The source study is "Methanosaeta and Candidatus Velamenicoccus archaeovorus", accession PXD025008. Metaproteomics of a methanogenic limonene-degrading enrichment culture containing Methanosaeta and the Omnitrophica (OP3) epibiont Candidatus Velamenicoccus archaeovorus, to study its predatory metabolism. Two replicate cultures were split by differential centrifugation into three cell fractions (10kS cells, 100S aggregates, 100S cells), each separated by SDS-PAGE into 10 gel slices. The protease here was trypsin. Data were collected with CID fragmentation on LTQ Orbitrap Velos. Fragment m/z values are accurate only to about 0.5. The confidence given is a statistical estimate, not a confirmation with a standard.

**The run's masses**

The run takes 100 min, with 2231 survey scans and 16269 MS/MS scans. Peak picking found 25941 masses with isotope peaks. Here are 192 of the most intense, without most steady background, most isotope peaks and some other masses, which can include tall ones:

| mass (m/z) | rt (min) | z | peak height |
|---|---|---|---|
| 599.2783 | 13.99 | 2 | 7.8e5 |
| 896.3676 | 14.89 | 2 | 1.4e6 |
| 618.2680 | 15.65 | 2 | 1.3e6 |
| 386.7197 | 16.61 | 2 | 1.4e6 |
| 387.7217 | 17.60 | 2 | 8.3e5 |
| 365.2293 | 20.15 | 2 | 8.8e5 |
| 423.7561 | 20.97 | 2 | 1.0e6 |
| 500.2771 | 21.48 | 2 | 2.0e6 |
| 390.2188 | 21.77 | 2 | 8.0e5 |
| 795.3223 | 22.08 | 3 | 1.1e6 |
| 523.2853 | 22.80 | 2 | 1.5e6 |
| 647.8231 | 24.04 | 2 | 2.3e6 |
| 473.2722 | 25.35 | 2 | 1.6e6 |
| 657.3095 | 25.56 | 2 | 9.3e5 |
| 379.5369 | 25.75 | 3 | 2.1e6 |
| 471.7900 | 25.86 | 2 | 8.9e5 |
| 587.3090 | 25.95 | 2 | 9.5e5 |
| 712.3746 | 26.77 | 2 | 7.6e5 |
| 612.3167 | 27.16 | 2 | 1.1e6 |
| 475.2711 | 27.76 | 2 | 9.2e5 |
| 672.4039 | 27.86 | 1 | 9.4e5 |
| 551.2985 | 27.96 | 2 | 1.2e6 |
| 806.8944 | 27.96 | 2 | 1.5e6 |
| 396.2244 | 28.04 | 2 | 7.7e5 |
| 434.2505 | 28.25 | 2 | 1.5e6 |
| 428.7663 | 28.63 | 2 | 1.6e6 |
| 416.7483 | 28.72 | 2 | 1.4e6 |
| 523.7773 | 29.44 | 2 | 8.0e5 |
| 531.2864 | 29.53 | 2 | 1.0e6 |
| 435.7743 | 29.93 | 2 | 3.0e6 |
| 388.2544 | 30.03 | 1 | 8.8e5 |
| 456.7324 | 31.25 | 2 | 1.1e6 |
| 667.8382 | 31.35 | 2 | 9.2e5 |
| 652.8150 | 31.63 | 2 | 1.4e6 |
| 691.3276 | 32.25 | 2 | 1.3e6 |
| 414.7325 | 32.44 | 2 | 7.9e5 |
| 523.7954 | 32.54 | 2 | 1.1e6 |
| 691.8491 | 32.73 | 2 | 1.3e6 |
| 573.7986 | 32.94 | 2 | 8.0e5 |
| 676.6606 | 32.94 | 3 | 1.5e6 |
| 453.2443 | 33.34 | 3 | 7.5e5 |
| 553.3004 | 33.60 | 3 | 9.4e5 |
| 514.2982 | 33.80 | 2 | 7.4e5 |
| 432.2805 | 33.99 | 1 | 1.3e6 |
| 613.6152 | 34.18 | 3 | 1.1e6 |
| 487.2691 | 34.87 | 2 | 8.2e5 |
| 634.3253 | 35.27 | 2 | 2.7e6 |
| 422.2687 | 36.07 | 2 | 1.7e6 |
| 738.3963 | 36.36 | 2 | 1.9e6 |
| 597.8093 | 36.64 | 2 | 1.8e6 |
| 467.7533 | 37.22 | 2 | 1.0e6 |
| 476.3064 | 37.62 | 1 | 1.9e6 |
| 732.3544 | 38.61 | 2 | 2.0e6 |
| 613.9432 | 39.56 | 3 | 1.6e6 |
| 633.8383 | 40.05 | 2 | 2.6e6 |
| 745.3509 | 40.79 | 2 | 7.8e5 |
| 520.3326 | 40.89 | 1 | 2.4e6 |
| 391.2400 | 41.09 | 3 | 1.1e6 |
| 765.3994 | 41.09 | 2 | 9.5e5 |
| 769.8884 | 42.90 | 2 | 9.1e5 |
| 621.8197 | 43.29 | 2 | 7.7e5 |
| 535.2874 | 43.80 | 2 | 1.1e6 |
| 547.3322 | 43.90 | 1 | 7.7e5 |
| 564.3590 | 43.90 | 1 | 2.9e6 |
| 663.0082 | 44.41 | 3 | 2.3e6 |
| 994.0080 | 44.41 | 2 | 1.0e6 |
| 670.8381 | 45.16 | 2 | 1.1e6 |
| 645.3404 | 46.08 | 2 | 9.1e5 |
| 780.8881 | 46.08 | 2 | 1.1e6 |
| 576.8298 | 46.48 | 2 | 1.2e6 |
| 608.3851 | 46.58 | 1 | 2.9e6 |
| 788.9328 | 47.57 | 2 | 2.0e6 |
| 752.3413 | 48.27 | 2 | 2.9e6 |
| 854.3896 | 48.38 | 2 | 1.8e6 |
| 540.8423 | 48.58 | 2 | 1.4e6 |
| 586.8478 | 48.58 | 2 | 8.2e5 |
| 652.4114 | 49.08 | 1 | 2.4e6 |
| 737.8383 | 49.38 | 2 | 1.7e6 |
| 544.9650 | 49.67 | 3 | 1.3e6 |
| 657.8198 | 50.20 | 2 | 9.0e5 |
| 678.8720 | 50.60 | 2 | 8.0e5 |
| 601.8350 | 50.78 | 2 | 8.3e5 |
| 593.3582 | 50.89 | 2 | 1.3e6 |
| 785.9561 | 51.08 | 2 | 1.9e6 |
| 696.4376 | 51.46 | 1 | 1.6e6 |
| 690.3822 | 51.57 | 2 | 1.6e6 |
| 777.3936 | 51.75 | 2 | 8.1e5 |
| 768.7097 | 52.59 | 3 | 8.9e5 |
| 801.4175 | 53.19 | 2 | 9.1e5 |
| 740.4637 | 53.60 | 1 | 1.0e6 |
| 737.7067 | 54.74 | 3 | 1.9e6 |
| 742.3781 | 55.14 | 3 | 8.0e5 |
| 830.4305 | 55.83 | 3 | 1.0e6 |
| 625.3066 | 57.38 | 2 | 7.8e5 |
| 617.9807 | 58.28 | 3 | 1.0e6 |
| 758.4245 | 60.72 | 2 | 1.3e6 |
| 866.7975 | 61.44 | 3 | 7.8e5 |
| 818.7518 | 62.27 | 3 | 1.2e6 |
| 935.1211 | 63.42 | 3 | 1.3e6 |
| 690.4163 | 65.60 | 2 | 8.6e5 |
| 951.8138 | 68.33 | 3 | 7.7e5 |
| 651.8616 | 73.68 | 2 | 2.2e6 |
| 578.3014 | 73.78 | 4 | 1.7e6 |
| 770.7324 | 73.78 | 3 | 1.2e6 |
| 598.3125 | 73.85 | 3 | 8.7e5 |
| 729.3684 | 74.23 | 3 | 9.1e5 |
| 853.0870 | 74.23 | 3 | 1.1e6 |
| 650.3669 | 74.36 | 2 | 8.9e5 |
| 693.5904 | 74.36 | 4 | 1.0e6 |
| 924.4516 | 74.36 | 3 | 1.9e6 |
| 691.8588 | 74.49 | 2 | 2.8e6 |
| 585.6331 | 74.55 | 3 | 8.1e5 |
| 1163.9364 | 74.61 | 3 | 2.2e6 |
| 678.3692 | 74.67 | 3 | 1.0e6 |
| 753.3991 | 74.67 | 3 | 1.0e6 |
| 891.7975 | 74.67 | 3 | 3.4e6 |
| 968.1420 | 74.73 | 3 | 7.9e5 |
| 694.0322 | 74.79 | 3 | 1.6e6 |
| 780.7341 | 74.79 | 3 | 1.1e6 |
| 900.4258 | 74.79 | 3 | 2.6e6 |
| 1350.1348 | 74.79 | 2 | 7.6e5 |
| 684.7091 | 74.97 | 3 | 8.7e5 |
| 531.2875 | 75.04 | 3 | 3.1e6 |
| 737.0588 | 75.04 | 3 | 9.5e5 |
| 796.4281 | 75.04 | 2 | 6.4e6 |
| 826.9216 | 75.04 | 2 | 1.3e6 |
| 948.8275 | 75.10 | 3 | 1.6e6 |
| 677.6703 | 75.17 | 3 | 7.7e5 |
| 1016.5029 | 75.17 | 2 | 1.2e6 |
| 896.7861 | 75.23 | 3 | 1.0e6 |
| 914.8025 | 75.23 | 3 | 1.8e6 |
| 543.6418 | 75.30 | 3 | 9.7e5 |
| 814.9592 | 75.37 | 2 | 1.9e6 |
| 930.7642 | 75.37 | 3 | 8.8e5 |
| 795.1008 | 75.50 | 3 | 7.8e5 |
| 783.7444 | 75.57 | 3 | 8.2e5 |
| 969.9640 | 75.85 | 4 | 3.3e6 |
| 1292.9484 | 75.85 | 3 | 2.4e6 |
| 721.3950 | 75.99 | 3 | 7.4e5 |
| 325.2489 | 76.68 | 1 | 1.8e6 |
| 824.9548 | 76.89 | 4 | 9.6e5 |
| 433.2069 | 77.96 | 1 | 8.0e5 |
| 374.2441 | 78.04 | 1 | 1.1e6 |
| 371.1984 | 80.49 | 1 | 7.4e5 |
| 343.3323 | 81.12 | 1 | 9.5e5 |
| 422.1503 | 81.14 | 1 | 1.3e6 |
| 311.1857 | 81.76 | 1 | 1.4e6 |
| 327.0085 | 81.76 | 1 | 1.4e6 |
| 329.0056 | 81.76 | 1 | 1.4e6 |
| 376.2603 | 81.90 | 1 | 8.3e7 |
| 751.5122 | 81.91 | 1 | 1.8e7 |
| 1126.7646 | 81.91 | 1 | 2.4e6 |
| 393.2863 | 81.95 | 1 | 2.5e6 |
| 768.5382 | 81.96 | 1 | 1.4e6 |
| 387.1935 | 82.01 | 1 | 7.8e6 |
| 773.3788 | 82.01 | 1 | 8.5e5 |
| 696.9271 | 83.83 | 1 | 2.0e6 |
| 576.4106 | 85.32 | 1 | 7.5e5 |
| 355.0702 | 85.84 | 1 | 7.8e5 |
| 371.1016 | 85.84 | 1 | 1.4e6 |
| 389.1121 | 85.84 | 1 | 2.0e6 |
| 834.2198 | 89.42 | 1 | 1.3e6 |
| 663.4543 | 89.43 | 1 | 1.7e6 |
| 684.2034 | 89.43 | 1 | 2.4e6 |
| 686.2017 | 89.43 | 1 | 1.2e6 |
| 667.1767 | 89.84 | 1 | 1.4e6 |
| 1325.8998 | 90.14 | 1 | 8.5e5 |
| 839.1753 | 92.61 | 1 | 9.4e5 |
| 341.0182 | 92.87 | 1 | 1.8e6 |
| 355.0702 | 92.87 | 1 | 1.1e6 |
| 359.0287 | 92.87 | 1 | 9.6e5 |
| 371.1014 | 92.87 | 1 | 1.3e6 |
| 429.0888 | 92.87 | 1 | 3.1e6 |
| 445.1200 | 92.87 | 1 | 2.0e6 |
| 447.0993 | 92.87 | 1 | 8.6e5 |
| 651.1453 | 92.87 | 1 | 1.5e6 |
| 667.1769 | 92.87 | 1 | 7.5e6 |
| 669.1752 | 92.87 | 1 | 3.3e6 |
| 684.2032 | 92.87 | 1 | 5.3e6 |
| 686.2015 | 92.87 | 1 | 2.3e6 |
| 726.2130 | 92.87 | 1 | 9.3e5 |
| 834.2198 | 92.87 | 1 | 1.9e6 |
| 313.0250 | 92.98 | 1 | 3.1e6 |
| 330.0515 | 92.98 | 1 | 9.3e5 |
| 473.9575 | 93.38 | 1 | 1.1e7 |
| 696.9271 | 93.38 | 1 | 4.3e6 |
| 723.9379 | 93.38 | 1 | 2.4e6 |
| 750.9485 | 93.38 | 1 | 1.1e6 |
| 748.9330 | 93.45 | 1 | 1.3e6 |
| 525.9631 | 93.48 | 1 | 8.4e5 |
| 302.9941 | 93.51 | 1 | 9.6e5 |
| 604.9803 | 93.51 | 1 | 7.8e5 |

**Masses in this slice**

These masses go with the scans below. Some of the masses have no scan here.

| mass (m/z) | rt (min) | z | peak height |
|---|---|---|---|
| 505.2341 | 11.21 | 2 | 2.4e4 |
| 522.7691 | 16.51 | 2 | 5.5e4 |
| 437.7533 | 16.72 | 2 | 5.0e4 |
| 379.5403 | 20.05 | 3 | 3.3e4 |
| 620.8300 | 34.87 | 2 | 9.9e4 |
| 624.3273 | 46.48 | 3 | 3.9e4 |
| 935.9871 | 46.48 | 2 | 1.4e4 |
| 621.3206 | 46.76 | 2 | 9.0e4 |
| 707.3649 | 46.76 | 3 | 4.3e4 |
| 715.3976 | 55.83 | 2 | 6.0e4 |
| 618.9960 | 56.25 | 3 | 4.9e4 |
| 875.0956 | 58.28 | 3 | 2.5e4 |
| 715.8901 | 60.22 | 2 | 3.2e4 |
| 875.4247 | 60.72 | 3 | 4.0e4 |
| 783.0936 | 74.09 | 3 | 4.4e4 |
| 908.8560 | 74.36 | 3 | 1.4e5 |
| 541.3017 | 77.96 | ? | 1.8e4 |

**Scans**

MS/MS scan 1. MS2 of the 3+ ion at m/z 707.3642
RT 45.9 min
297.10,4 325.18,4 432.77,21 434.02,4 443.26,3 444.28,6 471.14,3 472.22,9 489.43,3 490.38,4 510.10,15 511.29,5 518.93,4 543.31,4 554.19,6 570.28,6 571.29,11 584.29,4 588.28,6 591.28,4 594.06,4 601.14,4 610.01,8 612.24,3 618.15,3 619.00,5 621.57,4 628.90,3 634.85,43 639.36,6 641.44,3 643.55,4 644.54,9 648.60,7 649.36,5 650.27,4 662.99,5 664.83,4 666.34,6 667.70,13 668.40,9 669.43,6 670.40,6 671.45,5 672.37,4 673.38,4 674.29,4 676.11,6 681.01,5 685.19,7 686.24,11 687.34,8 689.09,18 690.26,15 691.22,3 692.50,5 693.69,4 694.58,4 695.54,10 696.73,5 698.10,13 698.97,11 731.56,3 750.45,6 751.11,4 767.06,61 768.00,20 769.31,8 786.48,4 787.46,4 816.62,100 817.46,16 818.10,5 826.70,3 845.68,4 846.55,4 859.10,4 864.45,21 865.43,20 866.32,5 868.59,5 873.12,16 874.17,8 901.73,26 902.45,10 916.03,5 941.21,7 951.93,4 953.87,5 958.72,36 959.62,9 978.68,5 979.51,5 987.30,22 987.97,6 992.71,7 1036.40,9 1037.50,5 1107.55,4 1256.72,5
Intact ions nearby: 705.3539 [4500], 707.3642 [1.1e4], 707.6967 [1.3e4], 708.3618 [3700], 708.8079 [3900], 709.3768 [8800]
Annotation:
- 432.77: y7^2
- 472.22: b5-NH3
- 510.10: y4
- 511.29: y4 isotope
- 571.29: b12^2 or b6-NH3
- 588.28: b6
- 667.70: y12^2
- 767.06: y14^2 or y6
- 786.48: b8
- 816.62: y15^2
- 864.45: y7
- 873.12: y16^2
- 901.73: y17^2
- 958.72: y18^2
- 987.30: b19^2 or y19^2
- 1036.40: y9
- 1037.50: y9 isotope
- 1107.55: y10
Leading candidate: FGNGLVVVVQAGDPQEPHEK (confident)

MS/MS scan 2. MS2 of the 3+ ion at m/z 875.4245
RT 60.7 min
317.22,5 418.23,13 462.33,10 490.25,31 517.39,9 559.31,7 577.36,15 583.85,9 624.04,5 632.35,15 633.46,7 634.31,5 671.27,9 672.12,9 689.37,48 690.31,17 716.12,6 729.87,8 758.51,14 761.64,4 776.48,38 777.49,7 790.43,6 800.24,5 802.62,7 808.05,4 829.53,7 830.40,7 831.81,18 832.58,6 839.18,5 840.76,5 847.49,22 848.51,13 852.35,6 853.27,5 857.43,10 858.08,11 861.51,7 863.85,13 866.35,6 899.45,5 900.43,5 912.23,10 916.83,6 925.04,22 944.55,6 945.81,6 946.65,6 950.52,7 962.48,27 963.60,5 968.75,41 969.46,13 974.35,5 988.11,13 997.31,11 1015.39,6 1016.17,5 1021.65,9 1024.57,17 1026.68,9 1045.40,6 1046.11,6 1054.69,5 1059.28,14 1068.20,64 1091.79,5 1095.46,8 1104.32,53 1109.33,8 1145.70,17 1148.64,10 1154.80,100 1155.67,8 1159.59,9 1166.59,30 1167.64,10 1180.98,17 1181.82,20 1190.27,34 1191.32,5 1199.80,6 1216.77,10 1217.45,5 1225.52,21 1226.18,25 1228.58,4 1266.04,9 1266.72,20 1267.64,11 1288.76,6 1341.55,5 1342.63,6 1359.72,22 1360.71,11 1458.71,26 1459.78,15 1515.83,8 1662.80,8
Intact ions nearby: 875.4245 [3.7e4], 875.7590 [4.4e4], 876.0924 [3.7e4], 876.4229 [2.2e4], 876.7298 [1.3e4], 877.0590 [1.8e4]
Annotation:
- 317.22: y3
- 418.23: y4
- 462.33: a5
- 490.25: b5
- 517.39: y5
- 559.31: b6-H2O
- 577.36: b6
- 583.85: y12^2
- 624.04: b13^2
- 632.35: y6
- 689.37: y7
- 690.31: y7 isotope
- 729.87: b15^2
- 758.51: b16^2 or y8-H2O
- 776.48: y8
- 777.49: y8 isotope
- 790.43: y16^2
- 829.53: y9-H2O
- 830.40: y9-NH3
- 831.81: b17^2
- 847.49: y9
- 848.51: y9 isotope
- 899.45: b9-H2O
- 900.43: b9-NH3
- 912.23: y19^2
- 925.04: b19^2
- 944.55: y10-H2O
- 962.48: y10
- 963.60: y10 isotope
- 968.75: b20^2
- 974.35: b10
- 988.11: b21-H2O^2
- 997.31: b21^2
- 1024.57: y21^2
- 1054.69: b22^2
- 1059.28: y22-H2O^2
- 1068.20: y22^2
- 1104.32: b23^2
- 1145.70: b24-H2O^2
- 1148.64: y12-H2O
- 1154.80: b24^2
- 1159.59: b12
- 1166.59: y12
- 1167.64: y12 isotope
- 1190.27: b25^2
- 1216.77: b26-H2O^2
- 1225.52: b26^2
- 1228.58: b13-H2O
- 1342.63: b14-NH3
- 1359.72: b14
- 1360.71: b14 isotope
- 1458.71: b15
- 1459.78: b15 isotope
- 1515.83: b16
- 1662.80: b17
Leading candidate: GIGYVSPQN(deam)GANSLVGFDASGDVTAAR (fairly confident)

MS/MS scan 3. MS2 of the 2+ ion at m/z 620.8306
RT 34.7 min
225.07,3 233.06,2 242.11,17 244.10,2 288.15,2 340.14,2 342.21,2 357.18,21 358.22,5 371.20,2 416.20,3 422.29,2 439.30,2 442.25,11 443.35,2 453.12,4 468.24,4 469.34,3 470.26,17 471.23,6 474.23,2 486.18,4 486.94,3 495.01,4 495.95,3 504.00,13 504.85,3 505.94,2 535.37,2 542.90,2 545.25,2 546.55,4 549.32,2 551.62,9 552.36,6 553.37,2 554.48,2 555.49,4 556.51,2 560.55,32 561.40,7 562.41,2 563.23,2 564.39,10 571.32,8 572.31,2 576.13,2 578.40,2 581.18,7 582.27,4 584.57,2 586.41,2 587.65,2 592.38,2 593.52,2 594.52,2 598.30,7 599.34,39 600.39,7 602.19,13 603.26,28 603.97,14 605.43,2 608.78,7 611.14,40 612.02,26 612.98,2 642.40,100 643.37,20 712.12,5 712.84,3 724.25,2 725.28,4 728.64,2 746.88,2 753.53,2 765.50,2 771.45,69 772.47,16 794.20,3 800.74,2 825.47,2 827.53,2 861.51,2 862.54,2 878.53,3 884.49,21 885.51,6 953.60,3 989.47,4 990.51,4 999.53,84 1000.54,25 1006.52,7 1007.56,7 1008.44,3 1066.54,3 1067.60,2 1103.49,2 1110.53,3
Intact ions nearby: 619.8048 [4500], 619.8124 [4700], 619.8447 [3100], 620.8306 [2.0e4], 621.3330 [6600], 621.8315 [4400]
Annotation:
- 225.07: b2-NH3
- 242.11: b2
- 288.15: y2
- 357.18: b3
- 358.22: b3 isotope
- 416.20: y3
- 442.25: a4
- 470.26: b4
- 471.23: b4 isotope
- 564.39: y9^2
- 571.32: a5
- 599.34: b5
- 600.39: b5 isotope
- 642.40: y5
- 643.37: y5 isotope
- 771.45: y6
- 772.47: y6 isotope
- 825.47: b7
- 884.49: y7
- 885.51: y7 isotope
- 953.60: b8
- 999.53: y8
- 1000.54: y8 isotope
- 1066.54: b9
- 1067.60: b9 isotope
- 1110.53: y9-NH3
Leading candidate: LQDIEPEQIR (confident)

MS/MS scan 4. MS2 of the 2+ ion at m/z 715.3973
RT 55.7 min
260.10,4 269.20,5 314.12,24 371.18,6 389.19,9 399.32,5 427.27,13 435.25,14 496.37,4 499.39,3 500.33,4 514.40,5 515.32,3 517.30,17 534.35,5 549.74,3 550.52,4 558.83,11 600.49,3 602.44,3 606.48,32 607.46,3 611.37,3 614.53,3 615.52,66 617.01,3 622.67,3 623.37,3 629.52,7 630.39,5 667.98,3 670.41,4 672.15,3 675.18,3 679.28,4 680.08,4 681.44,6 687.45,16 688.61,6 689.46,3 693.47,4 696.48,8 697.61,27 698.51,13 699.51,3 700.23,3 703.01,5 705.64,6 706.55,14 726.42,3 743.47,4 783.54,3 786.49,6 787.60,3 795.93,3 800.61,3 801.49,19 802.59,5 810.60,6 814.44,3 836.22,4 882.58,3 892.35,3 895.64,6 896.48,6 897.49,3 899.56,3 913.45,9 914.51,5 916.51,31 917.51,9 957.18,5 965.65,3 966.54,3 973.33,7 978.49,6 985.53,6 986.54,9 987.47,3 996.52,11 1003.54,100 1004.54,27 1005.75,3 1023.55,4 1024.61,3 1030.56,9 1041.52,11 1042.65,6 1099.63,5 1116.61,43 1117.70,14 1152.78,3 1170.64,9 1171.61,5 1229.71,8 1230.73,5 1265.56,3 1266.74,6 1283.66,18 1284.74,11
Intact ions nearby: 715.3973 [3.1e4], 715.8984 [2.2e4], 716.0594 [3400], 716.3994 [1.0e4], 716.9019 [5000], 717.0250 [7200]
Annotation:
- 314.12: b3
- 389.19: y3
- 399.32: a4
- 427.27: b4
- 496.37: b5-H2O
- 499.39: y4-H2O
- 500.33: y4-NH3
- 514.40: b5
- 517.30: y4
- 558.83: y10^2
- 606.48: y11-H2O^2
- 611.37: b6-H2O
- 615.52: y11^2
- 630.39: y5
- 670.41: y6-NH3
- 687.45: y6
- 688.61: y6 isotope
- 706.55: p-H2O^2
- 726.42: b7-NH3
- 743.47: b7
- 801.49: y7
- 802.59: y7 isotope
- 913.45: b9
- 914.51: b9 isotope
- 916.51: y8
- 917.51: y8 isotope
- 985.53: y9-H2O
- 986.54: y9-NH3
- 987.47: y9-NH3 isotope
- 1003.54: y9
- 1004.54: y9 isotope
- 1023.55: b10-H2O
- 1041.52: b10
- 1042.65: b10 isotope
- 1116.61: y10
- 1117.70: y10 isotope
- 1170.64: b11
- 1171.61: b11 isotope
- 1229.71: y11
- 1230.73: y11 isotope
- 1266.74: b12-NH3
- 1283.66: b12
- 1284.74: b12 isotope
Leading candidate: SLLLSDNGLQELK (confident)

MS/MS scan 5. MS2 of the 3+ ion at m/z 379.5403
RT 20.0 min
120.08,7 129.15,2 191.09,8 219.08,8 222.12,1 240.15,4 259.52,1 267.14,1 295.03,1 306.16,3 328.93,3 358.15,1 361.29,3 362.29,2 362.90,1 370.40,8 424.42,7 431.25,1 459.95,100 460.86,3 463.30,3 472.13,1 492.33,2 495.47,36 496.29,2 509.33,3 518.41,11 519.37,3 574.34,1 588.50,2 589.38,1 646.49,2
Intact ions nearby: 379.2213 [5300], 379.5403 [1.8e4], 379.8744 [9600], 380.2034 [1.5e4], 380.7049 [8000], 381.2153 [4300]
Annotation:
- 191.09: a2
- 219.08: b2
- 424.42: y8^2
- 459.95: y9^2
- 495.47: y10^2
Leading candidate: FAAGGLKDTTR (confident)

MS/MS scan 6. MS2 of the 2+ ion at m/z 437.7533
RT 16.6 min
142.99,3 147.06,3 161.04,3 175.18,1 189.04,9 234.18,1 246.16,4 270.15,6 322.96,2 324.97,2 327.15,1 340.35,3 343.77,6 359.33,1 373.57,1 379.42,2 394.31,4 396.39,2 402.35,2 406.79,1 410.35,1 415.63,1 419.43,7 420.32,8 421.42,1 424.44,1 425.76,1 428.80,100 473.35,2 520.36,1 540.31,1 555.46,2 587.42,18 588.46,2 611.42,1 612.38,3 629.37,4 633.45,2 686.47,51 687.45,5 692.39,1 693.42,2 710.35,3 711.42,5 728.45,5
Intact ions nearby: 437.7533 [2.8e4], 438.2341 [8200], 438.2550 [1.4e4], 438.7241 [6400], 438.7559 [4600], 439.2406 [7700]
Annotation:
- 147.06: y1
- 161.04: a2
- 189.04: b2
- 246.16: y2
- 270.15: b3-H2O
- 343.77: y6^2
- 394.31: y7^2
- 402.35: b4
- 428.80: p-H2O^2
- 473.35: y4
- 587.42: y5
- 588.46: y5 isotope
- 612.38: b6-NH3
- 629.37: b6
- 686.47: y6
- 687.45: y6 isotope
- 710.35: b7-H2O
- 711.42: b7-NH3
- 728.45: b7
Leading candidate: STVNNIVK (confident)

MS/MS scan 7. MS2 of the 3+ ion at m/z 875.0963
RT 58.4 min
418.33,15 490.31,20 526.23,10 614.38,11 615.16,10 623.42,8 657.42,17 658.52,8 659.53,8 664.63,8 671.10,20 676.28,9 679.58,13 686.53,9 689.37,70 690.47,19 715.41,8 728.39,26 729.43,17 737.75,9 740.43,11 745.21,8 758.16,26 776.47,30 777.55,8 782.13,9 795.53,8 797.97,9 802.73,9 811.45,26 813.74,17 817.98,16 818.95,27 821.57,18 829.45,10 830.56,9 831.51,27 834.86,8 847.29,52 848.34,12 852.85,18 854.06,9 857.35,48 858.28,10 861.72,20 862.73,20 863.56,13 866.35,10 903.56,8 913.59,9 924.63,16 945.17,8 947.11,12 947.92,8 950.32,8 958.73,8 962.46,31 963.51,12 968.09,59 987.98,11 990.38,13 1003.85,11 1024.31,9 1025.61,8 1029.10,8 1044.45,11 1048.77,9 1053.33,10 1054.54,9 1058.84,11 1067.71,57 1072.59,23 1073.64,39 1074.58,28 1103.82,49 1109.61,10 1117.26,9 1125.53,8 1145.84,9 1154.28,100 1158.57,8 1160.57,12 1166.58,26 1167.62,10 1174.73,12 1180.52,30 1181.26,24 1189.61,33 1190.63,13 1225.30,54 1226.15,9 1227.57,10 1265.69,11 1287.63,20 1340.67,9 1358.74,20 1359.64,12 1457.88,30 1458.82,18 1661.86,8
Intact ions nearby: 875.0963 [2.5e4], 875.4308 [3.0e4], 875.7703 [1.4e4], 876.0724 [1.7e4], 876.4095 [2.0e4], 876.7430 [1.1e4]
Relative to scan 2, the neutral mass is about 0.98 Da lighter. Recurring here: scan 2's y4, y7, y8, y9, y10, y12, y21^2 and y22^2.
Annotation:
- 418.33: y4
- 490.31: b5
- 614.38: y6-H2O or b13-H2O^2
- 623.42: b13^2
- 689.37: y7
- 690.47: y7 isotope
- 758.16: b16^2
- 776.47: y8
- 777.55: y8 isotope
- 829.45: y9-H2O
- 831.51: b17^2
- 847.29: y9
- 848.34: y9 isotope
- 924.63: b19^2
- 962.46: y10
- 963.51: y10 isotope
- 968.09: b20^2
- 1024.31: y21^2
- 1044.45: b11
- 1067.71: y22^2
- 1103.82: b23^2
- 1109.61: y11
- 1117.26: y23^2
- 1154.28: b24^2
- 1158.57: b12
- 1166.58: y12
- 1167.62: y12 isotope
- 1180.52: b25-H2O^2
- 1189.61: b25^2
- 1225.30: b26^2
- 1227.57: b13-H2O or y25^2
- 1265.69: y13
- 1340.67: b14-H2O
- 1358.74: b14
- 1359.64: b14 isotope
- 1457.88: b15
- 1458.82: b15 isotope
- 1661.86: b17
Leading candidate: GIGYVSPQNGANSLVGFDASGDVTAAR (confident)

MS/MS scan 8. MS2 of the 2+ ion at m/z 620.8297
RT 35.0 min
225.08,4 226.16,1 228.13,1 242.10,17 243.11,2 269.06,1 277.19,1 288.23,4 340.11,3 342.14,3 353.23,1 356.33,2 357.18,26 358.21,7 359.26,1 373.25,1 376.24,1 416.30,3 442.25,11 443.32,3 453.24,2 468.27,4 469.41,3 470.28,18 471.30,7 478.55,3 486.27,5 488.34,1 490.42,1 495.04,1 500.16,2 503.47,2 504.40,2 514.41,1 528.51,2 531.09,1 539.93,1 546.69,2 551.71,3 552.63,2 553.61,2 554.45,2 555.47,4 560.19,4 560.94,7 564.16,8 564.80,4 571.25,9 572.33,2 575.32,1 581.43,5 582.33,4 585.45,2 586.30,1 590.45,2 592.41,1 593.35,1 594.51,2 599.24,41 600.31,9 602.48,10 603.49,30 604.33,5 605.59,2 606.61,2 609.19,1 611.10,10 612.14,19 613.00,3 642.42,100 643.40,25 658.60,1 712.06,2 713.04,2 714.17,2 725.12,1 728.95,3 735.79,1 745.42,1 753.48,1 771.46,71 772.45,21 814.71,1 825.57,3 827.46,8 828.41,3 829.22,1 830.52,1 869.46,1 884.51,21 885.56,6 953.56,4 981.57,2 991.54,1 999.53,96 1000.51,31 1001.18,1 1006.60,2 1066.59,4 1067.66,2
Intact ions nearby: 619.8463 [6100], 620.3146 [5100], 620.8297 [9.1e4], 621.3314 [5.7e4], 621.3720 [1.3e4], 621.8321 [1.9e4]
The same precursor as scan 3 and at about the same time. Recurring here: that scan's b9, y2, y3, y5, y6, y7, y8 and y9^2.
Annotation:
- 225.08: b2-NH3
- 242.10: b2
- 288.23: y2
- 340.11: b3-NH3
- 357.18: b3
- 358.21: b3 isotope
- 416.30: y3
- 442.25: a4
- 470.28: b4
- 471.30: b4 isotope
- 564.16: y9^2
- 581.43: b5-H2O
- 599.24: b5
- 600.31: b5 isotope
- 612.14: p-H2O^2
- 642.42: y5
- 643.40: y5 isotope
- 771.46: y6
- 772.45: y6 isotope
- 884.51: y7
- 885.56: y7 isotope
- 953.56: b8
- 981.57: y8-H2O
- 999.53: y8
- 1000.51: y8 isotope
- 1066.59: b9
- 1067.66: b9 isotope
Leading candidate: LQDIEPEQIR (confident)

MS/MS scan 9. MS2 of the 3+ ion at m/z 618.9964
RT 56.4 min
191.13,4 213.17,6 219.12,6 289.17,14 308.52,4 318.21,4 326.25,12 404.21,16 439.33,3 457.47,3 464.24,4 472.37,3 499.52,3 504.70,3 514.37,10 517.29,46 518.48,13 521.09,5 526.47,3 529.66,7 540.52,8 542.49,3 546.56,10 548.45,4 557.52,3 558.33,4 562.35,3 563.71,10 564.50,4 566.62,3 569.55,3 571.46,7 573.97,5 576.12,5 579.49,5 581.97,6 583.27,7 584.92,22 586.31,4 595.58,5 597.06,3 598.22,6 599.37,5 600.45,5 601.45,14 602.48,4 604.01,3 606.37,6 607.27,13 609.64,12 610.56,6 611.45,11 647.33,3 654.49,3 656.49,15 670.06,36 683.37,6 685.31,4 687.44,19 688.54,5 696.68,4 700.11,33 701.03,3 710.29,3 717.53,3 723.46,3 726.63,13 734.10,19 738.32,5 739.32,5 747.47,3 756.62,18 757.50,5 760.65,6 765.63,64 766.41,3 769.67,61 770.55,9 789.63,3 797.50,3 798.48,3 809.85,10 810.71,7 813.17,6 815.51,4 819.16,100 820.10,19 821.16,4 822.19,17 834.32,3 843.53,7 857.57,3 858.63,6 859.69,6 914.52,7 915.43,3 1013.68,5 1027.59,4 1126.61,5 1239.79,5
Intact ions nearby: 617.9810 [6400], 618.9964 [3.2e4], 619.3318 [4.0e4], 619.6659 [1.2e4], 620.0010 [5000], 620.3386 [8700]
Annotation:
- 213.17: b2
- 289.17: y2
- 326.25: b3
- 404.21: y3
- 472.37: y8^2
- 517.29: y4
- 518.48: y4 isotope
- 584.92: b11^2
- 611.45: b6 or b12-H2O^2
- 670.06: b13^2
- 687.44: y6
- 726.63: b14^2
- 756.62: y14-H2O^2
- 765.63: y14^2
- 797.50: b8
- 815.51: y7
- 822.19: y15^2
- 1239.79: b12
Leading candidate: IVLPGMSVDQQAVIDNR (confident)

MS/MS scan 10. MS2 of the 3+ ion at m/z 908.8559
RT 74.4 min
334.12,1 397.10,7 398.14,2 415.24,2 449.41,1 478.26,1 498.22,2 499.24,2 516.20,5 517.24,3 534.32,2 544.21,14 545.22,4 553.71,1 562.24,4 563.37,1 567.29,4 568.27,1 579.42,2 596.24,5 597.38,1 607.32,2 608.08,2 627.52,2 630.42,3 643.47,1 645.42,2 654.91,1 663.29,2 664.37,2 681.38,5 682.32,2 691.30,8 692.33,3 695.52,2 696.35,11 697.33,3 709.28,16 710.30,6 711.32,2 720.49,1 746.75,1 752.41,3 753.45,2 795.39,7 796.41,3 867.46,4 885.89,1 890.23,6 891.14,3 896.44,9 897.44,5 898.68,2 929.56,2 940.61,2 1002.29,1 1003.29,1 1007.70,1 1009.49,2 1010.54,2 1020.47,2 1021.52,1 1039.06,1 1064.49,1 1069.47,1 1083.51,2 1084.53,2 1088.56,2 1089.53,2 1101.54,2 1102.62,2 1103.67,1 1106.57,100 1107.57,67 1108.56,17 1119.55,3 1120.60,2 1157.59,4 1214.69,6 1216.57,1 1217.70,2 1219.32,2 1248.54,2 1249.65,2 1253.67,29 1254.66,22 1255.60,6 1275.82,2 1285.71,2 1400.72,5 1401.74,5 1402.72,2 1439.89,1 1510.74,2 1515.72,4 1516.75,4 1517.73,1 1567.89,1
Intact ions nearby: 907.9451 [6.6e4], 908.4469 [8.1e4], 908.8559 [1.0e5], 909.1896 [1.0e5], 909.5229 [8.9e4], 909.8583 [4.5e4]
Annotation:
- 630.42: y6
- 691.30: y14-H2O^2 or y14-NH3^2
- 867.46: b9
- 929.56: y19^2
- 1157.59: y11
- 1214.69: y12
- 1275.82: b27^2
- 1510.74: b16
Leading candidate: LIVNSLAGVSGTTLIAGPDTTIGTALIR (fairly confident)

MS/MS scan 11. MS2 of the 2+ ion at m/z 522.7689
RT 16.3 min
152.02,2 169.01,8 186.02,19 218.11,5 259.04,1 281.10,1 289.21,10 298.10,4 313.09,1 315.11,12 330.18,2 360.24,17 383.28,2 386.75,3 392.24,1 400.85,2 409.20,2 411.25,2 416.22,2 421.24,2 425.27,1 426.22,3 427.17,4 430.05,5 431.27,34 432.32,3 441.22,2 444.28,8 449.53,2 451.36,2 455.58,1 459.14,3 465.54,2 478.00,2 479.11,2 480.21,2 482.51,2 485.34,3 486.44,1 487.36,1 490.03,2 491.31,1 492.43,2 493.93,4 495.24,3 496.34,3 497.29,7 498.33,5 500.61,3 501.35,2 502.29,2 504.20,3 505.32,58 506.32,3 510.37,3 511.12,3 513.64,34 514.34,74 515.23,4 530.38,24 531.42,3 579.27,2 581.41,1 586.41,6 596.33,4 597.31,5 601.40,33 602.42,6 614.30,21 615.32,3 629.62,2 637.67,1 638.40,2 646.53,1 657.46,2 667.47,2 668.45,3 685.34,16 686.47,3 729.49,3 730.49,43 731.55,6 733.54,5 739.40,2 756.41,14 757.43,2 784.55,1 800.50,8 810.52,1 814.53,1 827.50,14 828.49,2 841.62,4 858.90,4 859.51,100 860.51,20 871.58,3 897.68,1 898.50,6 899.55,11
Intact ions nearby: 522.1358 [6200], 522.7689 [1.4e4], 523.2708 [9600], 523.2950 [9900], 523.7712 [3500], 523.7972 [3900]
Annotation:
- 169.01: b2-NH3
- 186.02: b2
- 218.11: y2
- 289.21: y3
- 298.10: b3-NH3
- 315.11: b3
- 360.24: y4
- 426.22: b4-H2O
- 427.17: b4-NH3
- 431.27: y5
- 432.32: y5 isotope
- 444.28: b4
- 497.29: b5-H2O
- 513.64: p-H2O^2
- 530.38: y6
- 531.42: y6 isotope
- 596.33: b6-H2O
- 597.31: b6-NH3
- 601.40: y7
- 602.42: y7 isotope
- 614.30: b6
- 615.32: b6 isotope
- 685.34: b7
- 686.47: b7 isotope
- 730.49: y8
- 731.55: y8 isotope
- 756.41: b8
- 757.43: b8 isotope
- 827.50: b9
- 828.49: b9 isotope
- 859.51: y9
- 860.51: y9 isotope
- 898.50: b10
Leading candidate: GQEEAVAAAAK (confident)

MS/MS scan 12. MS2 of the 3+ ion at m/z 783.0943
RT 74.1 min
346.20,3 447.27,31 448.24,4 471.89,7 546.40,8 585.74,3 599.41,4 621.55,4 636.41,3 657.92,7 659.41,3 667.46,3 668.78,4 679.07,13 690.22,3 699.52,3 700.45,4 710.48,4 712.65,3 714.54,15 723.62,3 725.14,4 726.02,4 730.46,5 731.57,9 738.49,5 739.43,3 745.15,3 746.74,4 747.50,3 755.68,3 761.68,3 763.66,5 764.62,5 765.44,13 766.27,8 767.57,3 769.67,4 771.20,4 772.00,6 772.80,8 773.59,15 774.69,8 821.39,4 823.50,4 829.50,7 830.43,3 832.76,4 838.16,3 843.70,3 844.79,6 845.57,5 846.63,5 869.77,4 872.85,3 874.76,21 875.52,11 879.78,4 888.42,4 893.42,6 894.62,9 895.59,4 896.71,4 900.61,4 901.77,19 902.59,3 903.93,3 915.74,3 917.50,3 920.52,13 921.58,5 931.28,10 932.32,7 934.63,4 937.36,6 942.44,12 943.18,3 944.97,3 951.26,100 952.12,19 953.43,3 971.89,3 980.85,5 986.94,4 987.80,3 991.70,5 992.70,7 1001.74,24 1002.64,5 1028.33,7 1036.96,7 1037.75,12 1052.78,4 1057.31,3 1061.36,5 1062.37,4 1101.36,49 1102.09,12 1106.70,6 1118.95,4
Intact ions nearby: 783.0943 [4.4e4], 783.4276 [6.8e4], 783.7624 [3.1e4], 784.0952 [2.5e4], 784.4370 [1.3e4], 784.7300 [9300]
Annotation:
- 346.20: y3
- 447.27: y4
- 448.24: y4 isotope
- 546.40: y5
- 659.41: y6
- 679.07: b12^2
- 714.54: b13^2
- 773.59: y7
- 774.69: y7 isotope
- 829.50: b7
- 830.43: b7 isotope
- 901.77: b16^2
- 920.52: y8
- 921.58: y8 isotope
- 951.26: b17^2
- 1001.74: b18^2
- 1101.36: b20^2
- 1106.70: y10
Leading candidate: VRPEYALILDADAFNIVTAQK (confident)

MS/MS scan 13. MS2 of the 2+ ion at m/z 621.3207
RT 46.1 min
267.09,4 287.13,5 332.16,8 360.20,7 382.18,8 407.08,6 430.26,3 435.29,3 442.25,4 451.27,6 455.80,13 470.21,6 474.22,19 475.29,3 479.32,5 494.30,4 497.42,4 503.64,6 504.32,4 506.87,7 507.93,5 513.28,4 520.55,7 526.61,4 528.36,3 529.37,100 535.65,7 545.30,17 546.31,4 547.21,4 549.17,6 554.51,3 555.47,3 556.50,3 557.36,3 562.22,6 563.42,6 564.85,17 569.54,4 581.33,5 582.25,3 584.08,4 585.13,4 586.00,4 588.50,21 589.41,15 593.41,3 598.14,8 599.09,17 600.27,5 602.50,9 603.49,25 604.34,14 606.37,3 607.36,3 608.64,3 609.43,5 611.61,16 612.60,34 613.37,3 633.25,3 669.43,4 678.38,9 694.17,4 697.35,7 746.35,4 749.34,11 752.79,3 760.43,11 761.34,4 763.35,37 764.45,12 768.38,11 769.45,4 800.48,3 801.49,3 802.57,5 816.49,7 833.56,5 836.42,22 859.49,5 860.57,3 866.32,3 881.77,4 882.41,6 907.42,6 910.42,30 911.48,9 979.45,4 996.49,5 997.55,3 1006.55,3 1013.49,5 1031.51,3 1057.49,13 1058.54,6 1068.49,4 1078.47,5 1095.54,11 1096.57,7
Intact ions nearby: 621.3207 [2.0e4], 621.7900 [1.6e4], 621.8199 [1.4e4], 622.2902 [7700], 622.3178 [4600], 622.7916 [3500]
Annotation:
- 332.16: b3
- 360.20: y3
- 451.27: a4
- 455.80: y8^2
- 474.22: y4
- 475.29: y4 isotope
- 479.32: b4
- 529.37: y9^2
- 545.30: y5
- 546.31: y5 isotope
- 564.85: y10^2
- 612.60: p-H2O^2
- 697.35: b6
- 746.35: y7-NH3
- 763.35: y7
- 764.45: y7 isotope
- 768.38: b7
- 769.45: b7 isotope
- 882.41: b8
- 910.42: y8
- 911.48: y8 isotope
- 979.45: b9-NH3
- 996.49: b9
- 997.55: b9 isotope
- 1057.49: y9
- 1058.54: y9 isotope
- 1078.47: b10-NH3
- 1095.54: b10
- 1096.57: b10 isotope
Leading candidate: LAFFM(ox)AANNVK (confident)

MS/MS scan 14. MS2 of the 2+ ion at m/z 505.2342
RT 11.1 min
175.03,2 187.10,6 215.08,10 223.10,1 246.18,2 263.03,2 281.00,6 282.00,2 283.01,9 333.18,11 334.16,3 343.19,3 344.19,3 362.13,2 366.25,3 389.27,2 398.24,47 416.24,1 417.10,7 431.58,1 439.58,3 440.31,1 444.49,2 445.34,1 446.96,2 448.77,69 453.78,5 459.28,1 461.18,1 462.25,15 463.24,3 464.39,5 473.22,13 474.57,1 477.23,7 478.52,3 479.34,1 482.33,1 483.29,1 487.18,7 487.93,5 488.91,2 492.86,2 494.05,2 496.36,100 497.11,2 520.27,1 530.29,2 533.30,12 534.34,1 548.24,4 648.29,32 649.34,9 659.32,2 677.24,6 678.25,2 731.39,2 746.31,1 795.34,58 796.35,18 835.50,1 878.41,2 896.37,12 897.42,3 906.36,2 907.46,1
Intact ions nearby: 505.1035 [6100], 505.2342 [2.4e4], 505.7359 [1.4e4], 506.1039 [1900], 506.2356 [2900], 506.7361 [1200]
Annotation:
- 187.10: a2
- 215.08: b2
- 246.18: y2
- 333.18: y3
- 344.19: b3-H2O
- 398.24: y7^2
- 448.77: y8^2
- 462.25: y4
- 463.24: y4 isotope
- 477.23: b4
- 496.36: p-H2O^2
- 530.29: b5-H2O
- 533.30: y5
- 534.34: y5 isotope
- 548.24: b5
- 648.29: y6
- 649.34: y6 isotope
- 659.32: b6-H2O
- 677.24: b6
- 678.25: b6 isotope
- 795.34: y7
- 796.35: y7 isotope
- 896.37: y8
- 897.42: y8 isotope
Leading candidate: ITM(ox)DAESAR (confident)

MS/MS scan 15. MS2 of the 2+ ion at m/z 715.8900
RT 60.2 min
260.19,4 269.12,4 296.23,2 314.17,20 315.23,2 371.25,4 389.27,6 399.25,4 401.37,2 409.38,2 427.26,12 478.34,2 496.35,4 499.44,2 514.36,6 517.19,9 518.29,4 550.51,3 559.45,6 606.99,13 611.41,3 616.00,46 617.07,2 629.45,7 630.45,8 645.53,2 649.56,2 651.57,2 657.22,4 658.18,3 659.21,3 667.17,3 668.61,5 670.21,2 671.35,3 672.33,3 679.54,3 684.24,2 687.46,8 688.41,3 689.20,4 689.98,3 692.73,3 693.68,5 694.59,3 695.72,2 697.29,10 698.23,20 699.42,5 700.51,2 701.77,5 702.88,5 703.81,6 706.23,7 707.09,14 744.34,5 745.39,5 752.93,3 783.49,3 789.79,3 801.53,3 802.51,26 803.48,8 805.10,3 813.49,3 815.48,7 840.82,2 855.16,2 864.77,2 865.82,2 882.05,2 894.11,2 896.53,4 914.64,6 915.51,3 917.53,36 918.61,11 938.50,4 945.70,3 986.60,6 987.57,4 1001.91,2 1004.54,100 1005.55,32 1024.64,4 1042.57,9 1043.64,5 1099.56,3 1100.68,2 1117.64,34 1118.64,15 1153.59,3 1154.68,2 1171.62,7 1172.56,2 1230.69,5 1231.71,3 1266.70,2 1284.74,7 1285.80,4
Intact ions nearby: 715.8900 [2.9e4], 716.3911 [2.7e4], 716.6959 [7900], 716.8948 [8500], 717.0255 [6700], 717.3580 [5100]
Against scan 4, the neutral mass is about 0.99 Da heavier. The peaks in common include scan 4's b3, b4, b5, y3, y4, y5, y6 and y11^2.
Annotation:
- 260.19: y2
- 296.23: b3-H2O
- 314.17: b3
- 371.25: y3-H2O
- 389.27: y3
- 399.25: a4
- 409.38: b4-H2O
- 427.26: b4
- 496.35: b5-H2O
- 514.36: b5
- 517.19: y4
- 518.29: y4 isotope
- 606.99: y11-H2O^2
- 611.41: b6-H2O
- 616.00: y11^2
- 629.45: b6
- 630.45: y5
- 687.46: y6
- 688.41: y6 isotope
- 707.09: p-H2O^2
- 744.34: b7
- 783.49: b8-H2O
- 801.53: b8
- 802.51: y7
- 803.48: y7 isotope
- 896.53: b9-H2O
- 914.64: b9
- 915.51: b9 isotope
- 917.53: y8
- 918.61: y8 isotope
- 986.60: y9-H2O
- 1004.54: y9
- 1005.55: y9 isotope
- 1024.64: b10-H2O
- 1042.57: b10
- 1043.64: b10 isotope
- 1117.64: y10
- 1118.64: y10 isotope
- 1153.59: b11-H2O
- 1171.62: b11
- 1172.56: b11 isotope
- 1230.69: y11
- 1231.71: y11 isotope
- 1266.70: b12-H2O
- 1284.74: b12
- 1285.80: b12 isotope
Leading candidate: SLLLSDN(deam)GLQELK (confident)

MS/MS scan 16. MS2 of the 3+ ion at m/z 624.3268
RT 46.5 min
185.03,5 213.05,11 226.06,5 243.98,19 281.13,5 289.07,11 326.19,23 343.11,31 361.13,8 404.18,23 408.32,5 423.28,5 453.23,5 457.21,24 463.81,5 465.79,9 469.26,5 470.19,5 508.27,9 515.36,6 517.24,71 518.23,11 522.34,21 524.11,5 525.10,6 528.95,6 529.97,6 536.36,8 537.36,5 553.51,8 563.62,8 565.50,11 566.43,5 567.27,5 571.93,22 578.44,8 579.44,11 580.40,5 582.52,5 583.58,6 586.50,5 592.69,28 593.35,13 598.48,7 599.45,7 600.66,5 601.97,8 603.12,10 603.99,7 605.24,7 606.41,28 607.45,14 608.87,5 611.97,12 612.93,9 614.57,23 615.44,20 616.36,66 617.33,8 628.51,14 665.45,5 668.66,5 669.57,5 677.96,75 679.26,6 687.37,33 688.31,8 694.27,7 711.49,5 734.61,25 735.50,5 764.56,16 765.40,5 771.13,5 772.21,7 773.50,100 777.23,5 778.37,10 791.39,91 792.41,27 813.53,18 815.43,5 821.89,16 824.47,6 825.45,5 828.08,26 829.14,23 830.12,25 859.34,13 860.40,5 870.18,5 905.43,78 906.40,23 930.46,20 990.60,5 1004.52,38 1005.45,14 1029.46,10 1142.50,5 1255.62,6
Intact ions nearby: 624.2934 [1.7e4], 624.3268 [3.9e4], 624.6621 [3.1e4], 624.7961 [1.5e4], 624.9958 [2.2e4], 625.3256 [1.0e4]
Against scan 9, the neutral mass is about 15.99 Da heavier. The peaks in common include scan 9's b2, b3, y2, y3, y4, y6 and y7. Moved by the same mass, divided by the ion's charge: that scan's b8 to 813.53, b11^2 to 592.69, b12 to 1255.62, b13^2 to 677.96, b14^2 to 734.61.
Annotation:
- 213.05: b2
- 289.07: y2
- 326.19: b3
- 404.18: y3
- 423.28: b4
- 517.24: y4
- 518.23: y4 isotope
- 528.95: b10^2
- 579.44: y10^2
- 592.69: b11^2
- 616.36: y5
- 617.33: y5 isotope
- 628.51: b12^2
- 677.96: b13^2
- 687.37: y6
- 688.31: y6 isotope
- 734.61: b14^2
- 764.56: y14-H2O^2
- 773.50: y14^2
- 813.53: b8
- 815.43: y7
- 830.12: y15^2
- 1255.62: b12
Leading candidate: IVLPGM(ox)SVDQQAVIDNR (confident)

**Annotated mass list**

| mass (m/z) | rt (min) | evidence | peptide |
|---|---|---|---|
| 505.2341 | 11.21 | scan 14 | ITM(ox)DAESAR |
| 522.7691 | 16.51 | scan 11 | GQEEAVAAAAK |
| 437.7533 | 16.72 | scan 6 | STVNNIVK |
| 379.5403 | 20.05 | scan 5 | FAAGGLKDTTR |
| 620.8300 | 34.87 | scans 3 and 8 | LQDIEPEQIR |
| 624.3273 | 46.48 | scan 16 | IVLPGM(ox)SVDQQAVIDNR |
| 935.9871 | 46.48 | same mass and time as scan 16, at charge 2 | IVLPGM(ox)SVDQQAVIDNR |
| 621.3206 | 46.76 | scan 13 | LAFFM(ox)AANNVK |
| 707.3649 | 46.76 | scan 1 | FGNGLVVVVQAGDPQEPHEK |
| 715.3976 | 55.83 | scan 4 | SLLLSDNGLQELK |
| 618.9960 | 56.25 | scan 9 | IVLPGMSVDQQAVIDNR |
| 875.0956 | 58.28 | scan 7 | GIGYVSPQNGANSLVGFDASGDVTAAR |
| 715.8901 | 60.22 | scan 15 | SLLLSDN(deam)GLQELK |
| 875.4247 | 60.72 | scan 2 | GIGYVSPQN(deam)GANSLVGFDASGDVTAAR |
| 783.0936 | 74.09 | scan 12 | VRPEYALILDADAFNIVTAQK |
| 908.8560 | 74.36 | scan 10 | LIVNSLAGVSGTTLIAGPDTTIGTALIR |
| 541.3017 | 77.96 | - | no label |